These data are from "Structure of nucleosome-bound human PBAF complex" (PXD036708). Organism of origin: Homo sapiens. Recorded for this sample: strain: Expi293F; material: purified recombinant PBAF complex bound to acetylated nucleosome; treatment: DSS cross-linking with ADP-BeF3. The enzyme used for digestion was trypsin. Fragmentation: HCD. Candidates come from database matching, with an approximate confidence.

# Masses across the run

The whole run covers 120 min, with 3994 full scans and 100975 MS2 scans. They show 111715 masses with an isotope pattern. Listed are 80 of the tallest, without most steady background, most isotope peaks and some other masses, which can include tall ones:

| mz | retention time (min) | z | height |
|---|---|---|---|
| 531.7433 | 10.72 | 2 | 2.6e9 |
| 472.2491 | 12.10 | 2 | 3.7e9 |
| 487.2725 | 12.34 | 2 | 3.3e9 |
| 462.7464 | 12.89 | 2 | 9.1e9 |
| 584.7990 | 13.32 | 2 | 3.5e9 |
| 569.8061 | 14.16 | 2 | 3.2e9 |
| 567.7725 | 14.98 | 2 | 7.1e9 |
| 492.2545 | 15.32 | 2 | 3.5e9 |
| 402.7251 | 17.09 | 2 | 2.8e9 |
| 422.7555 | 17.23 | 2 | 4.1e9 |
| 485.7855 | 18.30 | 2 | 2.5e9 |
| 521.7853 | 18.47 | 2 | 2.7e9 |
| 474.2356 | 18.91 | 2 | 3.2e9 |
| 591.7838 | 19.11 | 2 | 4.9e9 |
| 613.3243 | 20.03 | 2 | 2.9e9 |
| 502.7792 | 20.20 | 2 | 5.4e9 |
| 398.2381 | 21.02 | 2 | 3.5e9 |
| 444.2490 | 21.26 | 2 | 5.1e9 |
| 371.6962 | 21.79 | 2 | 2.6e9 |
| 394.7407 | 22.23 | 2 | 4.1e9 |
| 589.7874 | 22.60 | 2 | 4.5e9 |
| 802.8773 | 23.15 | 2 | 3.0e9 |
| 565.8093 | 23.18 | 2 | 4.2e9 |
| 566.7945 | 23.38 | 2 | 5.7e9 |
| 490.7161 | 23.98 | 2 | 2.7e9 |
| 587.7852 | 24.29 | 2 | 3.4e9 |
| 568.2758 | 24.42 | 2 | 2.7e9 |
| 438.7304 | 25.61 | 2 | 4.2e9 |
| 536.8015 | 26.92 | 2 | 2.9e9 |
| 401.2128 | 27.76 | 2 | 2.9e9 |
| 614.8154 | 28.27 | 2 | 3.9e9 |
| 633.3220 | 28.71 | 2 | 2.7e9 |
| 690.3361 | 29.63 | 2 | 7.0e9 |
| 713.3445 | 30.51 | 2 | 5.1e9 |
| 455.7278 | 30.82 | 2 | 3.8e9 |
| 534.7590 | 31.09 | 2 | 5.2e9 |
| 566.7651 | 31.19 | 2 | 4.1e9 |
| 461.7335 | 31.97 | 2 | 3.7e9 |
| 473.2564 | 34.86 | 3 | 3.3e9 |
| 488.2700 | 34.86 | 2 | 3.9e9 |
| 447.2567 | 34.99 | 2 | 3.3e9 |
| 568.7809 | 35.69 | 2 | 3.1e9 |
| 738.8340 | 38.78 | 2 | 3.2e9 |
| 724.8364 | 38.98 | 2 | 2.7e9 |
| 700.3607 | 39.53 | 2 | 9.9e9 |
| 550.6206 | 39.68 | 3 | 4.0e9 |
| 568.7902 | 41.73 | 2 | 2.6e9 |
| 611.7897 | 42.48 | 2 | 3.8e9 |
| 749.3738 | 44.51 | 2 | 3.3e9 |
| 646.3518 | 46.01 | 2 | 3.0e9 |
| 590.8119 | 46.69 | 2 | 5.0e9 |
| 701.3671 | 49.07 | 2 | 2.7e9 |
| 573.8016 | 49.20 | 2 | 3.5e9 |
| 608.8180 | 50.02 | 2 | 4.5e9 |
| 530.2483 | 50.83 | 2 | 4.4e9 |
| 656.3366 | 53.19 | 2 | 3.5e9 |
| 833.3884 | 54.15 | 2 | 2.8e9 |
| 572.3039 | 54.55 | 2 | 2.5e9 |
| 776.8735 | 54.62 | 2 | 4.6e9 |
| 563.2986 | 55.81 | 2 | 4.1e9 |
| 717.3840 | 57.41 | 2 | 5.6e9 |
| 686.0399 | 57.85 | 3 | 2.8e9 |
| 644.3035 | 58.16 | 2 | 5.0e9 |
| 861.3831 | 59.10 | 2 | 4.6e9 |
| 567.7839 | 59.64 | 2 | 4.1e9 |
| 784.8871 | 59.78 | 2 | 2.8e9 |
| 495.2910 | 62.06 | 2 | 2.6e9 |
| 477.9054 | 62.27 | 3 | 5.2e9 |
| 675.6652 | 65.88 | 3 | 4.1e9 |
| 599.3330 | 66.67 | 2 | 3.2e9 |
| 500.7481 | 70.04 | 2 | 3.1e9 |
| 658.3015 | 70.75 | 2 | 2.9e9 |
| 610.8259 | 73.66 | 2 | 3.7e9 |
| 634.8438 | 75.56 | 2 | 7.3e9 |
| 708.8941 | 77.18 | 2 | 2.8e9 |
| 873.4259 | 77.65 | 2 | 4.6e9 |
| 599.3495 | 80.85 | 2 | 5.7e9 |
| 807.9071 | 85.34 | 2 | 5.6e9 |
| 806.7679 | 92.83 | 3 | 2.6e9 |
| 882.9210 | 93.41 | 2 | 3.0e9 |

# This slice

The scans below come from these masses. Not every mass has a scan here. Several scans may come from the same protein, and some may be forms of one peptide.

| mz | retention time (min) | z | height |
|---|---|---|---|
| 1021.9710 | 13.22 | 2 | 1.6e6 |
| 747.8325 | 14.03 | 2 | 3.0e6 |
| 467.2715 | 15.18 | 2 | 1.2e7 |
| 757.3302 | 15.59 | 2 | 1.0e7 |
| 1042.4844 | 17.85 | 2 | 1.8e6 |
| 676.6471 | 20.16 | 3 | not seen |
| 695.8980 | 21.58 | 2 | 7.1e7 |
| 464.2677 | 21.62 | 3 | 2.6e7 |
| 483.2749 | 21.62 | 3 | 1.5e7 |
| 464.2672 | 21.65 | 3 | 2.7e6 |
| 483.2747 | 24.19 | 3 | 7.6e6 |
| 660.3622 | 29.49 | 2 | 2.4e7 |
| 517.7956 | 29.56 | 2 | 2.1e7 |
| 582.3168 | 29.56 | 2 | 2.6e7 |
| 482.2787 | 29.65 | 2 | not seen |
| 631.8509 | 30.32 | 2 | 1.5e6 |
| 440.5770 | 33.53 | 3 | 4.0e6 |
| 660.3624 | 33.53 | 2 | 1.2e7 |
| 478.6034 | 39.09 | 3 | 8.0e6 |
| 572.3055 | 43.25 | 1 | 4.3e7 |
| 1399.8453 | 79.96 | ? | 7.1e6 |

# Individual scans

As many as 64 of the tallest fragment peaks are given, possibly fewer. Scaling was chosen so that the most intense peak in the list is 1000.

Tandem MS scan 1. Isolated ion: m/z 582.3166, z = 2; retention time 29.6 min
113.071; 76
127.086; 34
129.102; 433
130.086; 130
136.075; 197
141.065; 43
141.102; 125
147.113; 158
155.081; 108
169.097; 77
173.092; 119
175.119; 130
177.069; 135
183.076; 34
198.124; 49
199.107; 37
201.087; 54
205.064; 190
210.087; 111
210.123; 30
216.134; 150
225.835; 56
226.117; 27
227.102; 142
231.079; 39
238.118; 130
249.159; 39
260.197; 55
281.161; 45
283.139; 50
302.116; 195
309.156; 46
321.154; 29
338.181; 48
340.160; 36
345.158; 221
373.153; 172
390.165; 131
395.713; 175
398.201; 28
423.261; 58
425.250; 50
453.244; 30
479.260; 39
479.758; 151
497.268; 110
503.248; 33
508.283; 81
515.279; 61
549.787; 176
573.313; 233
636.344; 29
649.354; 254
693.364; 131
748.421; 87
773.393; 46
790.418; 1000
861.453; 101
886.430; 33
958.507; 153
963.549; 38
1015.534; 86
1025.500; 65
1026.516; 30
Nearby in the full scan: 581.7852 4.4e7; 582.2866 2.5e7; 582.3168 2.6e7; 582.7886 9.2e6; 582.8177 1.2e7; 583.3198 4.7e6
Best candidate: EASKVPEYIK - 99%
From: PHD finger protein 10 (PHF10, Q8WUB8)
Peak annotations: y1-H2O+ (129.102) | y1-NH3+ (130.086) | imm Y (136.075) | y1+ (147.113) | a2+ (173.092) | b2-H2O+ (183.076) | b2+ (201.087) | y2+ (260.197) | internal PEY (390.165) | b4-H2O+ (398.201) | y3+ (423.261) | b5-H2O+ (497.268) | internal PEYI (503.248) | b5+ (515.279) | prec-H2O++ (573.313) | y5+ (649.354) | y6+ (748.421) | b8-H2O+ (886.430) | y8+ (963.549)

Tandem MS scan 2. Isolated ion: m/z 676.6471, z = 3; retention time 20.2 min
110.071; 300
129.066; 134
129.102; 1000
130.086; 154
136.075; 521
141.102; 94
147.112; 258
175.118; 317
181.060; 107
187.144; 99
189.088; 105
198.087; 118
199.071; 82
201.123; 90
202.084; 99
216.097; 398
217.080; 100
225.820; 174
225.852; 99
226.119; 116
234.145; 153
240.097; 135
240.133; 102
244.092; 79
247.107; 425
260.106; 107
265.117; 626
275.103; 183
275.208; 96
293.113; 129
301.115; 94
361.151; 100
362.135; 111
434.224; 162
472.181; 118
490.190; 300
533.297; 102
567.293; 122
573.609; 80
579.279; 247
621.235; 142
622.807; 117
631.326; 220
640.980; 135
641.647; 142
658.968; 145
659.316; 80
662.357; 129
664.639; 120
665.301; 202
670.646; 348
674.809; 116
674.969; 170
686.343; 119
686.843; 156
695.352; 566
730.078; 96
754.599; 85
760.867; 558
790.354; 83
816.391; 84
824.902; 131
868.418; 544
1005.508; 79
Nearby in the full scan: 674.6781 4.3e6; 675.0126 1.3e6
Best candidate: EYSQMQQQN[Deamidated]TQKVEASK - 75%; or EYSQMQQQNTQ[Deamidated]KVEASK - 15%
The peaks do not settle the modification site.
From: PHD finger protein 10 (PHF10, Q8WUB8)
Peak annotations under the best match: y1-H2O+ (129.102) | y1-NH3+ (130.086) | imm Y (136.075) | y1+ (147.112) | internal N[Deamidated]T-CO (189.088) | internal SQ-H2O (198.087) | internal N[Deamidated]T-H2O (199.071) | internal SQ (216.097) | internal N[Deamidated]T (217.080) | y2+ (234.145) | internal QN[Deamidated] (244.092) | internal QM (260.106) | a2+ (265.117) | b2-H2O+ (275.103) | b2+ (293.113) | b3-H2O+ (362.135) | y4+ (434.224) | b4-H2O+ (490.190) | y5+ (533.297) | y10++ (567.293) | y15+++ (579.279) | b5-H2O+ (621.235) | y11-NH3++ (622.807) | y11++ (631.326) | prec-H2O+++ (670.646) | y12-H2O++ (686.343) | y12-NH3++ (686.843) | y12++ (695.352) | y13++ (760.867) | y14-NH3++ (816.391) | y14++ (824.902) | y15++ (868.418)

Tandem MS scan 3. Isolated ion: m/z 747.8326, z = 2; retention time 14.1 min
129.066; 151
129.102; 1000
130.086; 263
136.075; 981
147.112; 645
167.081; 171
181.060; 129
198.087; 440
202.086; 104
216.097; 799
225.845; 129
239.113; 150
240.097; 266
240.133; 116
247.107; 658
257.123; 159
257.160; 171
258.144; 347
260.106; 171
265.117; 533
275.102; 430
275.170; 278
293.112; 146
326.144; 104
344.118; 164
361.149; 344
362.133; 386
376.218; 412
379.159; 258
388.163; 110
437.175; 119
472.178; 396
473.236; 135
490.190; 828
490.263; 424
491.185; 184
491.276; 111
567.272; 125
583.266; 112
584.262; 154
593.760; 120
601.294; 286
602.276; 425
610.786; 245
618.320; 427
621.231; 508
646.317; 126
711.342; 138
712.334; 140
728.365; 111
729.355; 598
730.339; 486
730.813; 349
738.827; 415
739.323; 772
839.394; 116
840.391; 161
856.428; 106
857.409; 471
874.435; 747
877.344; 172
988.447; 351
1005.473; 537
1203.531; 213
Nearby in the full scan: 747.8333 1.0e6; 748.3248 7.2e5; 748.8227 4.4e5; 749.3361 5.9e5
Best candidate: [Glu->pyro-Glu]-EYSQMQQQNTQK - 75%
From: PHD finger protein 10 (PHF10, Q8WUB8), if the peptide is right
Peak annotations: y1-H2O+ (129.102) | y1-NH3+ (130.086) | imm Y (136.075) | y1+ (147.112) | internal SQ-H2O (198.087) | internal SQ (216.097) | a2+ (247.107) | internal QQ (257.123) | y2-H2O+ (257.160) | y2-NH3+ (258.144) | internal QM (260.106) | b2+ (275.102) | y2+ (275.170) | b3-H2O+ (344.118) | internal YSQ-H2O (361.149) | b3+ (362.133) | y3+ (376.218) | internal YSQ (379.159) | internal QMQ (388.163) | b4-H2O+ (472.178) | y4-NH3+ (473.236) | b4+ (490.190) | y4+ (490.263) | y9++ (567.272) | y5-NH3+ (601.294) | y10-NH3++ (602.276) | y10++ (610.786) | y5+ (618.320) | b5+ (621.231) | y6-H2O+ (728.365) | y6-NH3+ (729.355) | prec-H2O++ (738.827) | prec-NH3++ (739.323) | y7-H2O+ (856.428) | y7-NH3+ (857.409) | y7+ (874.435) | b7+ (877.344) | y8-NH3+ (988.447) | y8+ (1005.473) | y10-NH3+ (1203.531)

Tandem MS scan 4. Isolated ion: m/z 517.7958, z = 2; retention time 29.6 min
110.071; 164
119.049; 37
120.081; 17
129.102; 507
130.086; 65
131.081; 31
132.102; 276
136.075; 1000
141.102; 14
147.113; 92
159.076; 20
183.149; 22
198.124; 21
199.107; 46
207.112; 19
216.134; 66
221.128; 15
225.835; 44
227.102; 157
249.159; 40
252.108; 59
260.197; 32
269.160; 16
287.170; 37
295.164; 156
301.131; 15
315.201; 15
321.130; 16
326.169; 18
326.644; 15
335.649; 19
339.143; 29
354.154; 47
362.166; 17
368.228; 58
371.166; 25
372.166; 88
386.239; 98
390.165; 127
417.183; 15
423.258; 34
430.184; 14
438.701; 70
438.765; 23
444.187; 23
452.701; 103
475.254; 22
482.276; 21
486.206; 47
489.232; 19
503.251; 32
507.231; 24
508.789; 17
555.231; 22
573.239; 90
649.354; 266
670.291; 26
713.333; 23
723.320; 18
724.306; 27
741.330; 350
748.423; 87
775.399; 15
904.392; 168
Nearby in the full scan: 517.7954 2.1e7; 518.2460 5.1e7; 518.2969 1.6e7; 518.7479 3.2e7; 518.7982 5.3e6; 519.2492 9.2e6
Compared with scan 1, the neutral mass is about 129.04 Da lighter. The two peak together, so the shorter may have broken off the longer in the ion source. Recurring here: that scan's y1+, y2+, y3+, y5+ and y6+. Shifted by that mass: that scan's b5+ to 386.239 (b4+ here).
Best candidate: ASKVPEYIK - 99%
From: PHD finger protein 10 (PHF10, Q8WUB8)
Peak annotations: y1-H2O+ (129.102) | y1-NH3+ (130.086) | a2+ (131.081) | imm Y (136.075) | y1+ (147.113) | b2+ (159.076) | y2+ (260.197) | b3-H2O+ (269.160) | b3+ (287.170) | internal SKV (315.201) | internal VPE (326.169) | b4-H2O+ (368.228) | b4+ (386.239) | internal PEY (390.165) | y3+ (423.258) | y7++ (438.765) | y8++ (482.276) | internal VPEY (489.232) | internal PEYI (503.251) | prec-H2O++ (508.789) | y5+ (649.354) | y6+ (748.423) | b7+ (775.399)

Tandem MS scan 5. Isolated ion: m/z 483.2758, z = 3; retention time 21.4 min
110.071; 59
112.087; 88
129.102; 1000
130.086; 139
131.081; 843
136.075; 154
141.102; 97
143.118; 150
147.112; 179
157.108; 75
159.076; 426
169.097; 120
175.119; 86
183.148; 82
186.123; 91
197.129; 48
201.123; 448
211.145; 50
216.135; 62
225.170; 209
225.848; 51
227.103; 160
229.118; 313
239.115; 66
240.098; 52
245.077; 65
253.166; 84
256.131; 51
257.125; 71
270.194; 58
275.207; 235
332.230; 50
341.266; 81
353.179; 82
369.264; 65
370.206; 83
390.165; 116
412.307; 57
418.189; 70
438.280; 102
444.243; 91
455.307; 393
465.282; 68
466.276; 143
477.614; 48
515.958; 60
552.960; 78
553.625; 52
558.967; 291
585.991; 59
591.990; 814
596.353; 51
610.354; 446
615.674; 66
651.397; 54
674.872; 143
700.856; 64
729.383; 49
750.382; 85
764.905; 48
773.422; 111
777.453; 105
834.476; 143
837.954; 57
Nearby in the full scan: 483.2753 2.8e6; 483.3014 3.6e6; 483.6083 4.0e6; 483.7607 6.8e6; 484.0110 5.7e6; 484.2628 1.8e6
Best candidate: VEASKVPEYIK[Carbamidomethyl]K - 15%; or VEASKVPE[Carbamidomethyl]YIKK - 10%; or VEASK[Carbamidomethyl]VPEYIKK - 10%
The peaks do not settle the modification site.
From: PHD finger protein 10 (PHF10, Q8WUB8), if the peptide is right
Peak annotations under the best match: y1-H2O+ (129.102) | y1-NH3+ (130.086) | imm Y (136.075) | y1+ (147.112) | a2+ (201.123) | b2+ (229.118) | y2+ (332.230) | internal PEY (390.165) | y10++ (610.354) | y11++ (674.872) | y6+ (834.476)

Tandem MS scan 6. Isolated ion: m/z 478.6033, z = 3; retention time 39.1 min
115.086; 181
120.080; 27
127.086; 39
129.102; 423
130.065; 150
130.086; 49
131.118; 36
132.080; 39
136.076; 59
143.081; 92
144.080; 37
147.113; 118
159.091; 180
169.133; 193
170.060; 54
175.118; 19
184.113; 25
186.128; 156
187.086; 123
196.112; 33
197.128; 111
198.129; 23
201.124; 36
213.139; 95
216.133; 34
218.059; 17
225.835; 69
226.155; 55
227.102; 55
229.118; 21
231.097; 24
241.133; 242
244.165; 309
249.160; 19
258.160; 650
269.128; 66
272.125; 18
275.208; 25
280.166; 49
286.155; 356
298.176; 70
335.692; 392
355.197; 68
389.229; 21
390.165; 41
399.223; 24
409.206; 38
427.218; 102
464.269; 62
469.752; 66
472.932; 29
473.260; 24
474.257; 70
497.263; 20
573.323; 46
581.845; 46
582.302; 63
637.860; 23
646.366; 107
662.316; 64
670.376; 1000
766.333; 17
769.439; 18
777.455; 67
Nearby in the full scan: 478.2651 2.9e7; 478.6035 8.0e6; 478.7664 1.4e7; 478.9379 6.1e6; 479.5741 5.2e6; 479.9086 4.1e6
Best candidate: [Carbamyl]-VEASKVPEYIKK - 40%
From: PHD finger protein 10 (PHF10, Q8WUB8), if the peptide is right
Peak annotations: a1+ (115.086) | y1-H2O+ (129.102) | y1-NH3+ (130.086) | imm Y (136.076) | b1+ (143.081) | y1+ (147.113) | b2+ (272.125) | y2+ (275.208) | y6++ (389.229) | prec-NH3+++ (472.932) | y10++ (581.845) | y11++ (646.366) | y6+ (777.455)

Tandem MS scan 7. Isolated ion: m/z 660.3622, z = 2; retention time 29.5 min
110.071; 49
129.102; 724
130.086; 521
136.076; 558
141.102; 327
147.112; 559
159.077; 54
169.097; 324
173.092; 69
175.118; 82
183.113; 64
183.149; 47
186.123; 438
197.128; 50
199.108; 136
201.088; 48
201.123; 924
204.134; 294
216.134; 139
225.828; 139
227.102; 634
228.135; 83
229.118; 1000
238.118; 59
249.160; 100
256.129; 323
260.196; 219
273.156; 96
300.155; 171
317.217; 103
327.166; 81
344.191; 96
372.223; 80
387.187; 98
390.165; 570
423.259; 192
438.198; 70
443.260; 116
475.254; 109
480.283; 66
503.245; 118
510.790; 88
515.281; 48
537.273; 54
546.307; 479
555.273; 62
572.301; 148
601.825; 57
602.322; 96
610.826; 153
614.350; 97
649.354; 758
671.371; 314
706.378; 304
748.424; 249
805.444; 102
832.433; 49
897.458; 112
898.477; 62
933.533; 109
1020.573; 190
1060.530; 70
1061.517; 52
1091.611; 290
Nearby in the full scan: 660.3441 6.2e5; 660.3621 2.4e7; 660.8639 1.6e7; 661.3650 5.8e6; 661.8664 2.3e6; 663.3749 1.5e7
Compared with scan 1, the neutral mass is about 156.09 Da heavier. Shared peaks include that scan's y1+, y2+, y3+, y5+ and y6+. Moved by the same mass: scan 1's b5+ to 671.371 (b6+ here).
Best candidate: VEASK[Carbamidomethyl]VPEYIK - 75%
From: PHD finger protein 10 (PHF10, Q8WUB8), if the peptide is right
Peak annotations: y1-H2O+ (129.102) | y1-NH3+ (130.086) | imm Y (136.076) | y1+ (147.112) | internal AS (159.077) | internal EA-CO (173.092) | internal VP (197.128) | internal PE-CO (199.108) | internal EA (201.088) | a2+ (201.123) | internal PE (227.102) | b2+ (229.118) | y2+ (260.196) | internal SK[Carbamidomethyl] (273.156) | b3+ (300.155) | internal ASK[Carbamidomethyl] (344.191) | internal SK[Carbamidomethyl]V (372.223) | b4+ (387.187) | internal PEY (390.165) | y3+ (423.259) | internal ASK[Carbamidomethyl]V (443.260) | internal PEYI (503.245) | y8++ (510.790) | y9++ (546.307) | b5-NH3+ (555.273) | b5+ (572.301) | y10-H2O++ (601.825) | y10-NH3++ (602.322) | y10++ (610.826) | y5+ (649.354) | b6+ (671.371) | y6+ (748.424) | b8+ (897.458) | y7+ (933.533) | y8+ (1020.573) | b9+ (1060.530) | y9+ (1091.611)

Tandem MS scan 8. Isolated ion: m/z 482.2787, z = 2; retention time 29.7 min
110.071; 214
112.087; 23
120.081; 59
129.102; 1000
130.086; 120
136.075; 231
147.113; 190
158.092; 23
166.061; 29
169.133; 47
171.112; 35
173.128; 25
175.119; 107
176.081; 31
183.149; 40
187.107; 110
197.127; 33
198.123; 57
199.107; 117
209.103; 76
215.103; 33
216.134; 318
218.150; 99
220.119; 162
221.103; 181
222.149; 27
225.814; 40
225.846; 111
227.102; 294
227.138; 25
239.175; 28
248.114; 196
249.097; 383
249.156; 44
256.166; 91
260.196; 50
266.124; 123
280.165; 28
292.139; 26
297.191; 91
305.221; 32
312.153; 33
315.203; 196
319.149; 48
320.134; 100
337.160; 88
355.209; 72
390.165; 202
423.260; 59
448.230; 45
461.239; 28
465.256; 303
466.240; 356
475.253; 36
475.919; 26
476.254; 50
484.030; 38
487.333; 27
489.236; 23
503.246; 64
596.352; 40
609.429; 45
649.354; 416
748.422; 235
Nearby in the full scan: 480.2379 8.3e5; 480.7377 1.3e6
Against scan 4, this peptide measures about 71.03 Da lighter. Shared peaks include scan 4's y1+, y2+, y3+, y5+ and y6+. Shifted by that mass: that scan's b3+ to 216.134 (b2+ here), b4+ to 315.203 (b3+ here).
Best candidate: SKVPEYIK - 99%
From: PHD finger protein 10 (PHF10, Q8WUB8)
Peak annotations: y1-H2O+ (129.102) | y1-NH3+ (130.086) | imm Y (136.075) | y1+ (147.113) | b2-H2O+ (198.123) | b2-NH3+ (199.107) | b2+ (216.134) | y2+ (260.196) | b3-H2O+ (297.191) | b3+ (315.203) | internal PEY (390.165) | y3+ (423.260) | internal VPEY (489.236) | internal PEYI (503.246) | y5+ (649.354) | y6+ (748.422)

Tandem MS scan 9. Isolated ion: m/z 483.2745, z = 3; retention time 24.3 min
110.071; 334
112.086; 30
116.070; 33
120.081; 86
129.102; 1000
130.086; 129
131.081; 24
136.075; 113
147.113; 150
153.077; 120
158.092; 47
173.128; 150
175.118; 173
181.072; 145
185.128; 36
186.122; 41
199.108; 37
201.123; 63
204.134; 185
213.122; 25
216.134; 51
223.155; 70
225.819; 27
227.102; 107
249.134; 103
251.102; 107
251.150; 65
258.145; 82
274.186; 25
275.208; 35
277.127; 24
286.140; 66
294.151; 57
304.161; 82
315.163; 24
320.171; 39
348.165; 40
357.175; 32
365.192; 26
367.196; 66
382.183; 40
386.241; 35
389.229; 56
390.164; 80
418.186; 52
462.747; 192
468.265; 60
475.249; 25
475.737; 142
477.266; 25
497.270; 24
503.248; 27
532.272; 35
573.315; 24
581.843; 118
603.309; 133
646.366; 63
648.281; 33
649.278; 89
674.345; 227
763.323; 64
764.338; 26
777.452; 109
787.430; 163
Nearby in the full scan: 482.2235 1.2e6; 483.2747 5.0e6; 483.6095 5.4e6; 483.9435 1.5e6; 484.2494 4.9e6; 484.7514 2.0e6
Best candidate: [Carbamidomethyl]-VEASKVPEYIKK - 85%
From: PHD finger protein 10 (PHF10, Q8WUB8)
Peak annotations: a1+ (129.102) | y1-NH3+ (130.086) | imm Y (136.075) | y1+ (147.113) | a2+ (258.145) | y2+ (275.208) | b2+ (286.140) | b3+ (357.175) | internal ASKV (386.241) | y6++ (389.229) | internal PEY (390.164) | internal PEYI (503.248) | y10++ (581.843) | y11++ (646.366) | y6+ (777.452)

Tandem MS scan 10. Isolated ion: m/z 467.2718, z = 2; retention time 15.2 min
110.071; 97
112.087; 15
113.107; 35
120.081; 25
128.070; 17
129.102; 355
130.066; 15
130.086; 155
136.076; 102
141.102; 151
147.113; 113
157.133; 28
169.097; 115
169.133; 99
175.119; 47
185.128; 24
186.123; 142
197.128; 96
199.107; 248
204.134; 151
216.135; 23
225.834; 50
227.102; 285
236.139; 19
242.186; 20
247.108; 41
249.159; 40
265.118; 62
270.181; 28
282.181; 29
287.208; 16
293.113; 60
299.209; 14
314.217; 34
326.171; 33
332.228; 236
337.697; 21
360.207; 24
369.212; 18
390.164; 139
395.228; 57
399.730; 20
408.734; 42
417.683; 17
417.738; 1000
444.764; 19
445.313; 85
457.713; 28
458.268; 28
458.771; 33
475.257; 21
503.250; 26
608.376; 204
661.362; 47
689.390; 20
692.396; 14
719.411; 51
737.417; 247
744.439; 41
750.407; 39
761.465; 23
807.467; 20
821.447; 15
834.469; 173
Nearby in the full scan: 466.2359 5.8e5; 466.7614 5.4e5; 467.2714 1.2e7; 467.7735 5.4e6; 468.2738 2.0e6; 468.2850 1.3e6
Best candidate: VPEYIK[Carbamidomethyl]K - 75%
From: PHD finger protein 10 (PHF10, Q8WUB8), if the peptide is right
Peak annotations: y1-H2O+ (129.102) | y1-NH3+ (130.086) | imm Y (136.076) | y1+ (147.113) | a2+ (169.133) | b2+ (197.128) | internal PE-CO (199.107) | internal PE (227.102) | internal EY-CO (265.118) | internal EY (293.113) | internal IK[Carbamidomethyl] (299.209) | y2-H2O+ (314.217) | b3+ (326.171) | y2+ (332.228) | y5-H2O++ (360.207) | y5++ (369.212) | internal PEY (390.164) | y6-H2O++ (408.734) | y6++ (417.738) | y3+ (445.313) | prec-H2O++ (458.268) | prec-H2O++ isotope (458.771) | internal PEYI (503.250) | y4+ (608.376) | y5-H2O+ (719.411) | y5+ (737.417) | y6+ (834.469)

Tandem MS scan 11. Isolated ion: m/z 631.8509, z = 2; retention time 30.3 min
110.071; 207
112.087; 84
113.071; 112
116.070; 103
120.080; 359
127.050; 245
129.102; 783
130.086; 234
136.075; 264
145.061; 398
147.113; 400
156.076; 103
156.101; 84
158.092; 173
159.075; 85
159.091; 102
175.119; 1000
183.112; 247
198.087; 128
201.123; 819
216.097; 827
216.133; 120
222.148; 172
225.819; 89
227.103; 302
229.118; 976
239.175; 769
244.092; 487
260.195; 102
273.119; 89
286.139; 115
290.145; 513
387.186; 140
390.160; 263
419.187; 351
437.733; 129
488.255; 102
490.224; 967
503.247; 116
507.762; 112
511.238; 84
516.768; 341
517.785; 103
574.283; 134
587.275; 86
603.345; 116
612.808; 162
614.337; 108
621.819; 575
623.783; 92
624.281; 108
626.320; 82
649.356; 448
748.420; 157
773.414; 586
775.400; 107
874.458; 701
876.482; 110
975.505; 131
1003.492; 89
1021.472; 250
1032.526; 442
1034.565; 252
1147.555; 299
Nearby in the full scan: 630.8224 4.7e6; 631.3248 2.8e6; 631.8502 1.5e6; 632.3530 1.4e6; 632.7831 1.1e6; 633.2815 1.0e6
Compared with scan 1, this peptide measures about 99.07 Da heavier. The peaks in common include that scan's y1+, y2+, y5+ and y6+.
Best candidate: VEASKVPEYIK - 99%
From: PHD finger protein 10 (PHF10, Q8WUB8)
Peak annotations: y1-H2O+ (129.102) | y1-NH3+ (130.086) | imm Y (136.075) | y1+ (147.113) | a2+ (201.123) | b2+ (229.118) | y2+ (260.195) | b4+ (387.186) | y5+ (649.356) | y6+ (748.420) | a9+ (975.505) | b9+ (1003.492)

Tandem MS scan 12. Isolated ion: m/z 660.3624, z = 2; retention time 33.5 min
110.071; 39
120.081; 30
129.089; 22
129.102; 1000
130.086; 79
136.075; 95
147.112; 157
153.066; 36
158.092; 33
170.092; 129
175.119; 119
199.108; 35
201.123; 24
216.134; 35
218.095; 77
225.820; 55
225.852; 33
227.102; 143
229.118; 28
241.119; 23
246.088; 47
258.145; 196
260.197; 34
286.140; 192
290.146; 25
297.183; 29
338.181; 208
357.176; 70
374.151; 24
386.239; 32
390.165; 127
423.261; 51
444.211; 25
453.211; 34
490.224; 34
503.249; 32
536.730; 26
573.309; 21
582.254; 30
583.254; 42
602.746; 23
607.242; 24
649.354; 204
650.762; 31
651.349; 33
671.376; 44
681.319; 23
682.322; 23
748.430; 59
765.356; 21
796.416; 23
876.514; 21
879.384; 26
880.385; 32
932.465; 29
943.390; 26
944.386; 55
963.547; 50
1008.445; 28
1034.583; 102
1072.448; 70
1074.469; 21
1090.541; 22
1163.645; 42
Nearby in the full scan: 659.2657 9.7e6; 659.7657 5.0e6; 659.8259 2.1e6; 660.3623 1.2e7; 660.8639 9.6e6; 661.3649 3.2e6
Against scan 11, the neutral mass is about 57.02 Da heavier. Recurring here: that scan's y1+, y2+, y5+ and y6+. Moved by the same mass: scan 11's b2+ to 286.140, b4+ to 444.211.
Best candidate: [Carbamidomethyl]-VEASKVPEYIK - 85%
From: PHD finger protein 10 (PHF10, Q8WUB8)
Peak annotations: a1+ (129.102) | y1-NH3+ (130.086) | imm Y (136.075) | y1+ (147.112) | internal PE-CO (199.108) | internal SK (216.134) | internal PE (227.102) | a2+ (258.145) | y2+ (260.197) | b2+ (286.140) | b3+ (357.176) | internal ASKV (386.239) | internal PEY (390.165) | y3+ (423.261) | b4+ (444.211) | internal PEYI (503.249) | y10-H2O++ (573.309) | y5+ (649.354) | prec-H2O++ (651.349) | b6+ (671.376) | y6+ (748.430) | y7+ (876.514) | y8+ (963.547) | y9+ (1034.583) | y10+ (1163.645)

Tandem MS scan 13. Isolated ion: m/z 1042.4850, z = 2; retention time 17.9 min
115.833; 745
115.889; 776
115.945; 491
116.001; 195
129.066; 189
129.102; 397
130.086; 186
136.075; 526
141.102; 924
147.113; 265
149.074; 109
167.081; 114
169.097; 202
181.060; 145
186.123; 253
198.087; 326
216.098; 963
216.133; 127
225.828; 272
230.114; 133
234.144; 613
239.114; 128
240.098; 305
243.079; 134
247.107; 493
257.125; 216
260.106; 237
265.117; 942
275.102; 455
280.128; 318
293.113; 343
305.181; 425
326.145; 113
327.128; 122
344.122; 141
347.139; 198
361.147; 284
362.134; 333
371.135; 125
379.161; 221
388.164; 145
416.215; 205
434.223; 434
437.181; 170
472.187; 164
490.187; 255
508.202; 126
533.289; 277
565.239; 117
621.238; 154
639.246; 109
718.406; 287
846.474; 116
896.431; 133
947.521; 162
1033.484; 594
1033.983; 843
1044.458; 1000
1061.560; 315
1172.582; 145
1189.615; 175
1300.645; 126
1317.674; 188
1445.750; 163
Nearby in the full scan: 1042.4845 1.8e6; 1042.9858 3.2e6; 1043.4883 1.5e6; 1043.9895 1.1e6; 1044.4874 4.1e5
Best candidate: EYSQMQQQNTQK[Carbamidomethyl]VEASK - 90%
From: PHD finger protein 10 (PHF10, Q8WUB8)
Peak annotations: y1-H2O+ (129.102) | y1-NH3+ (130.086) | imm Y (136.075) | y1+ (147.113) | internal SQ-H2O (198.087) | internal SQ (216.098) | y2-H2O+ (216.133) | internal TQ (230.114) | y2+ (234.144) | internal QQ (257.125) | internal QM (260.106) | a2+ (265.117) | b2-H2O+ (275.102) | b2+ (293.113) | y3+ (305.181) | internal SQM (347.139) | internal YSQ-H2O (361.147) | b3-H2O+ (362.134) | internal YSQ (379.161) | internal QMQ (388.164) | y4-H2O+ (416.215) | y4+ (434.223) | b4-H2O+ (490.187) | b4+ (508.202) | y5+ (533.289) | b5-H2O+ (621.238) | b5+ (639.246) | y6+ (718.406) | y7+ (846.474) | y15++ (896.431) | y8+ (947.521) | prec-H2O++ (1033.484) | prec-NH3++ (1033.983) | y9+ (1061.560) | y10-NH3+ (1172.582) | y10+ (1189.615) | y11-NH3+ (1300.645) | y11+ (1317.674) | y12+ (1445.750)

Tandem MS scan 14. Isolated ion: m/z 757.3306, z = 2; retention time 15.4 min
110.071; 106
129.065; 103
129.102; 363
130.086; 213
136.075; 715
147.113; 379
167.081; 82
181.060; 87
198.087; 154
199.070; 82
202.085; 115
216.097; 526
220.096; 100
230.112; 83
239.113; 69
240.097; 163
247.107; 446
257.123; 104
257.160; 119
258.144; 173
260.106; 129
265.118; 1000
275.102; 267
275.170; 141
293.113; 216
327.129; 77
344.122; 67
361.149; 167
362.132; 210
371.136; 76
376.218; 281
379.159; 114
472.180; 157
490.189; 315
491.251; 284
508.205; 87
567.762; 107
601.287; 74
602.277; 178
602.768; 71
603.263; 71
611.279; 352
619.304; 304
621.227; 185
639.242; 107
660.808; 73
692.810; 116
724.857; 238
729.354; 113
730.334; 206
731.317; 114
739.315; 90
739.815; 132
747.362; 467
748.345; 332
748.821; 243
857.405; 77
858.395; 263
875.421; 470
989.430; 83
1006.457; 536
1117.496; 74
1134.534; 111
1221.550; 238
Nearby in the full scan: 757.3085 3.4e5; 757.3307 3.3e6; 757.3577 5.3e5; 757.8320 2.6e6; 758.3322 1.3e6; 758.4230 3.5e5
Compared with scan 13, the neutral mass is about 570.31 Da lighter. The peaks in common include that scan's b2+, b4+, b5+ and y1+. Moved by the same mass, divided by the ion's charge: scan 13's y10+ to 619.304 (y5+ here), y11+ to 747.362 (y6+ here), y12+ to 875.421 (y7+ here), y15++ to 611.279 (y10++ here).
Best candidate: EYSQMQQQN[Deamidated]TQK - 99%
From: PHD finger protein 10 (PHF10, Q8WUB8)
Peak annotations: y1-H2O+ (129.102) | y1-NH3+ (130.086) | imm Y (136.075) | y1+ (147.113) | internal SQ-H2O (198.087) | internal SQ (216.097) | internal TQ (230.112) | internal QQ (257.123) | y2-H2O+ (257.160) | y2-NH3+ (258.144) | internal QM (260.106) | a2+ (265.118) | b2-H2O+ (275.102) | y2+ (275.170) | b2+ (293.113) | internal YSQ-H2O (361.149) | b3-H2O+ (362.132) | y3+ (376.218) | internal YSQ (379.159) | b4-H2O+ (490.189) | b4+ (508.205) | y9++ (567.762) | y5-H2O+ (601.287) | y5-NH3+ (602.277) | y10-NH3++ (602.768) | y10++ (611.279) | y5+ (619.304) | b5-H2O+ (621.227) | b5+ (639.242) | y11++ (692.810) | y6-H2O+ (729.354) | y6-NH3+ (730.334) | y6+ (747.362) | prec-NH3++ (748.821) | y7-H2O+ (857.405) | y7-NH3+ (858.395) | y7+ (875.421) | y8-NH3+ (989.430) | y8+ (1006.457) | y9-NH3+ (1117.496) | y10+ (1221.550)

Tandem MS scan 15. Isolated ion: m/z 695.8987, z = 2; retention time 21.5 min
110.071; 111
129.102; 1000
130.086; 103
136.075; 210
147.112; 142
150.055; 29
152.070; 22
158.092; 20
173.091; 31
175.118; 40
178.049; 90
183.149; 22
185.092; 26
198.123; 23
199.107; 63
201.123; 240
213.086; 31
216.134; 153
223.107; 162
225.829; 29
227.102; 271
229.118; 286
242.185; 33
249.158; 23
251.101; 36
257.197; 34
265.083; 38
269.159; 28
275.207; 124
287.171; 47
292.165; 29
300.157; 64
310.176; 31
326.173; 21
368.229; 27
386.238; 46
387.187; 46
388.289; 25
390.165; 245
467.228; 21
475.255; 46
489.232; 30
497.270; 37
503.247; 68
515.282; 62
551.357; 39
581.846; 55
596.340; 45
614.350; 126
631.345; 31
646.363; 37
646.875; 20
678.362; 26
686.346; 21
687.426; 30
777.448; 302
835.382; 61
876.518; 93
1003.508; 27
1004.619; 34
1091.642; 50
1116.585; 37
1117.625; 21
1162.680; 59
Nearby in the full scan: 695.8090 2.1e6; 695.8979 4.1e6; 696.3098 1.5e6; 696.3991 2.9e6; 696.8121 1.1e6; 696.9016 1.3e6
Against scan 9, the neutral mass is about 57.02 Da lighter. Recurring here: that scan's y1+, y2+, y6+, y10++ and y11++. Shifted by that mass: scan 9's b2+ to 229.118, b3+ to 300.157.
Best candidate: VEASKVPEYIKK - 99%
From: PHD finger protein 10 (PHF10, Q8WUB8)
Peak annotations: y1-H2O+ (129.102) | y1-NH3+ (130.086) | imm Y (136.075) | y1+ (147.112) | internal SK-H2O (198.123) | internal PE-CO (199.107) | a2+ (201.123) | internal SK (216.134) | internal PE (227.102) | b2+ (229.118) | internal IK (242.185) | y2-H2O+ (257.197) | internal ASK-H2O (269.159) | y2+ (275.207) | internal ASK (287.171) | b3+ (300.157) | internal ASKV (386.238) | b4+ (387.187) | y3+ (388.289) | internal PEY (390.165) | internal VPEY (489.232) | b5-H2O+ (497.270) | internal PEYI (503.247) | b5+ (515.282) | y4+ (551.357) | y10++ (581.846) | b6-H2O+ (596.340) | b6+ (614.350) | internal PEYIK (631.345) | y11++ (646.363) | y6+ (777.448) | y7+ (876.518) | b9+ (1003.508) | y8+ (1004.619) | y9+ (1091.642) | b10+ (1116.585) | y10+ (1162.680)

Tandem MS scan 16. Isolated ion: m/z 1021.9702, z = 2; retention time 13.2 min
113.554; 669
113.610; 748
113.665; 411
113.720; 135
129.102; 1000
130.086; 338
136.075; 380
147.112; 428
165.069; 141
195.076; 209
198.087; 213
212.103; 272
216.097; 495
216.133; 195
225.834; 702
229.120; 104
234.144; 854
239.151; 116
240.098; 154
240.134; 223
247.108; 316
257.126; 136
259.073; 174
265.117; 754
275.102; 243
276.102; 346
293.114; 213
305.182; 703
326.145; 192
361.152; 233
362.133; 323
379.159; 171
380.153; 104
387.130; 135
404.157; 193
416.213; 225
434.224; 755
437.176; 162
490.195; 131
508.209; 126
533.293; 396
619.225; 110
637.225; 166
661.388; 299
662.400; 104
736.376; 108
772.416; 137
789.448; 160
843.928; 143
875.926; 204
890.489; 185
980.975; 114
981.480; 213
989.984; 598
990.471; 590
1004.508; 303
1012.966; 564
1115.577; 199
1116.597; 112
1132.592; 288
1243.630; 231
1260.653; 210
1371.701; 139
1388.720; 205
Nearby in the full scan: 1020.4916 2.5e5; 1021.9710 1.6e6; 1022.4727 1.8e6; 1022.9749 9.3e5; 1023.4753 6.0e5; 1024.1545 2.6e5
Against scan 13, this peptide measures about 41.03 Da lighter. Shared peaks include scan 13's b2+, b4+, y1+, y2+, y3+, y4+ and y5+. Shifted by that mass, divided by the ion's charge: that scan's y15++ to 875.926.
Best candidate: EYSQM[Oxidation]QQQNTQKVEASK - 99%
From: PHD finger protein 10 (PHF10, Q8WUB8)
Peak annotations: y1-H2O+ (129.102) | y1-NH3+ (130.086) | imm Y (136.075) | y1+ (147.112) | internal SQ-H2O (198.087) | internal SQ (216.097) | y2-H2O+ (216.133) | internal VE (229.120) | y2+ (234.144) | internal QQ (257.126) | a2+ (265.117) | b2-H2O+ (275.102) | internal QM[Oxidation] (276.102) | b2+ (293.114) | y3+ (305.182) | internal YSQ-H2O (361.152) | b3-H2O+ (362.133) | internal YSQ (379.159) | internal QM[Oxidation]Q (404.157) | y4-H2O+ (416.213) | y4+ (434.224) | b4-H2O+ (490.195) | b4+ (508.209) | y5+ (533.293) | b5-H2O+ (637.225) | y6+ (661.388) | y7-NH3+ (772.416) | y7+ (789.448) | y15-CH4SO++ (843.928) | y15++ (875.926) | y8+ (890.489) | prec-H2O++ (1012.966) | y10-NH3+ (1115.577) | y10+ (1132.592) | y11-NH3+ (1243.630) | y11+ (1260.653) | y12-NH3+ (1371.701) | y12+ (1388.720)

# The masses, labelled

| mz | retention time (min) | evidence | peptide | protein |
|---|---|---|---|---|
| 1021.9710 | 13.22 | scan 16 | EYSQM[Oxidation]QQQNTQKVEASK | PHF10 |
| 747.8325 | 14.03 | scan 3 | [Glu->pyro-Glu]-EYSQMQQQNTQK (uncertain) | PHF10, if the peptide is right |
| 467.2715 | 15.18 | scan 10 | VPEYIK[Carbamidomethyl]K (uncertain) | PHF10, if the peptide is right |
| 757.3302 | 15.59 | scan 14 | EYSQMQQQN[Deamidated]TQK | PHF10 |
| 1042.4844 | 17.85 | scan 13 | EYSQMQQQNTQK[Carbamidomethyl]VEASK | PHF10 |
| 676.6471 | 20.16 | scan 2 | EYSQMQQQN[Deamidated]TQKVEASK (site uncertain) | PHF10 |
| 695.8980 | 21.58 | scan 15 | VEASKVPEYIKK | PHF10 |
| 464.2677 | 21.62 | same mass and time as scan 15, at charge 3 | VEASKVPEYIKK | PHF10 |
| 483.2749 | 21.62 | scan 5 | VEASKVPEYIK[Carbamidomethyl]K (only a guess) | PHF10, if the peptide is right |
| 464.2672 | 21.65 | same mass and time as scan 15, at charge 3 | VEASKVPEYIKK | PHF10 |
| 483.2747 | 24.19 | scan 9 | [Carbamidomethyl]-VEASKVPEYIKK | PHF10 |
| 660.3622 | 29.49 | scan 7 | VEASK[Carbamidomethyl]VPEYIK (uncertain) | PHF10, if the peptide is right |
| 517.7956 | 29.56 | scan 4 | ASKVPEYIK | PHF10 |
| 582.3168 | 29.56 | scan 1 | EASKVPEYIK | PHF10 |
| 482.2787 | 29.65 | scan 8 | SKVPEYIK | PHF10 |
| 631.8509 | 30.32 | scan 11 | VEASKVPEYIK | PHF10 |
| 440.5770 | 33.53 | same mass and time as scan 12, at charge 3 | [Carbamidomethyl]-VEASKVPEYIK | PHF10 |
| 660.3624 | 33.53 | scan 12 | [Carbamidomethyl]-VEASKVPEYIK | PHF10 |
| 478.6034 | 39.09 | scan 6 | [Carbamyl]-VEASKVPEYIKK (only a guess) | PHF10, if the peptide is right |
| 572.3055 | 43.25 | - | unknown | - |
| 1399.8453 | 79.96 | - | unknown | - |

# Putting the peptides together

- Scans 1, 2, 4, 8, 9, 11, 12, 13, 14, 15 and 16: 7 peptides of PHD finger protein 10 (PHF10, Q8WUB8). These scans cover residues 179-202 of its 498 residues. Scans 3, 5, 6, 7 and 10 may belong here too.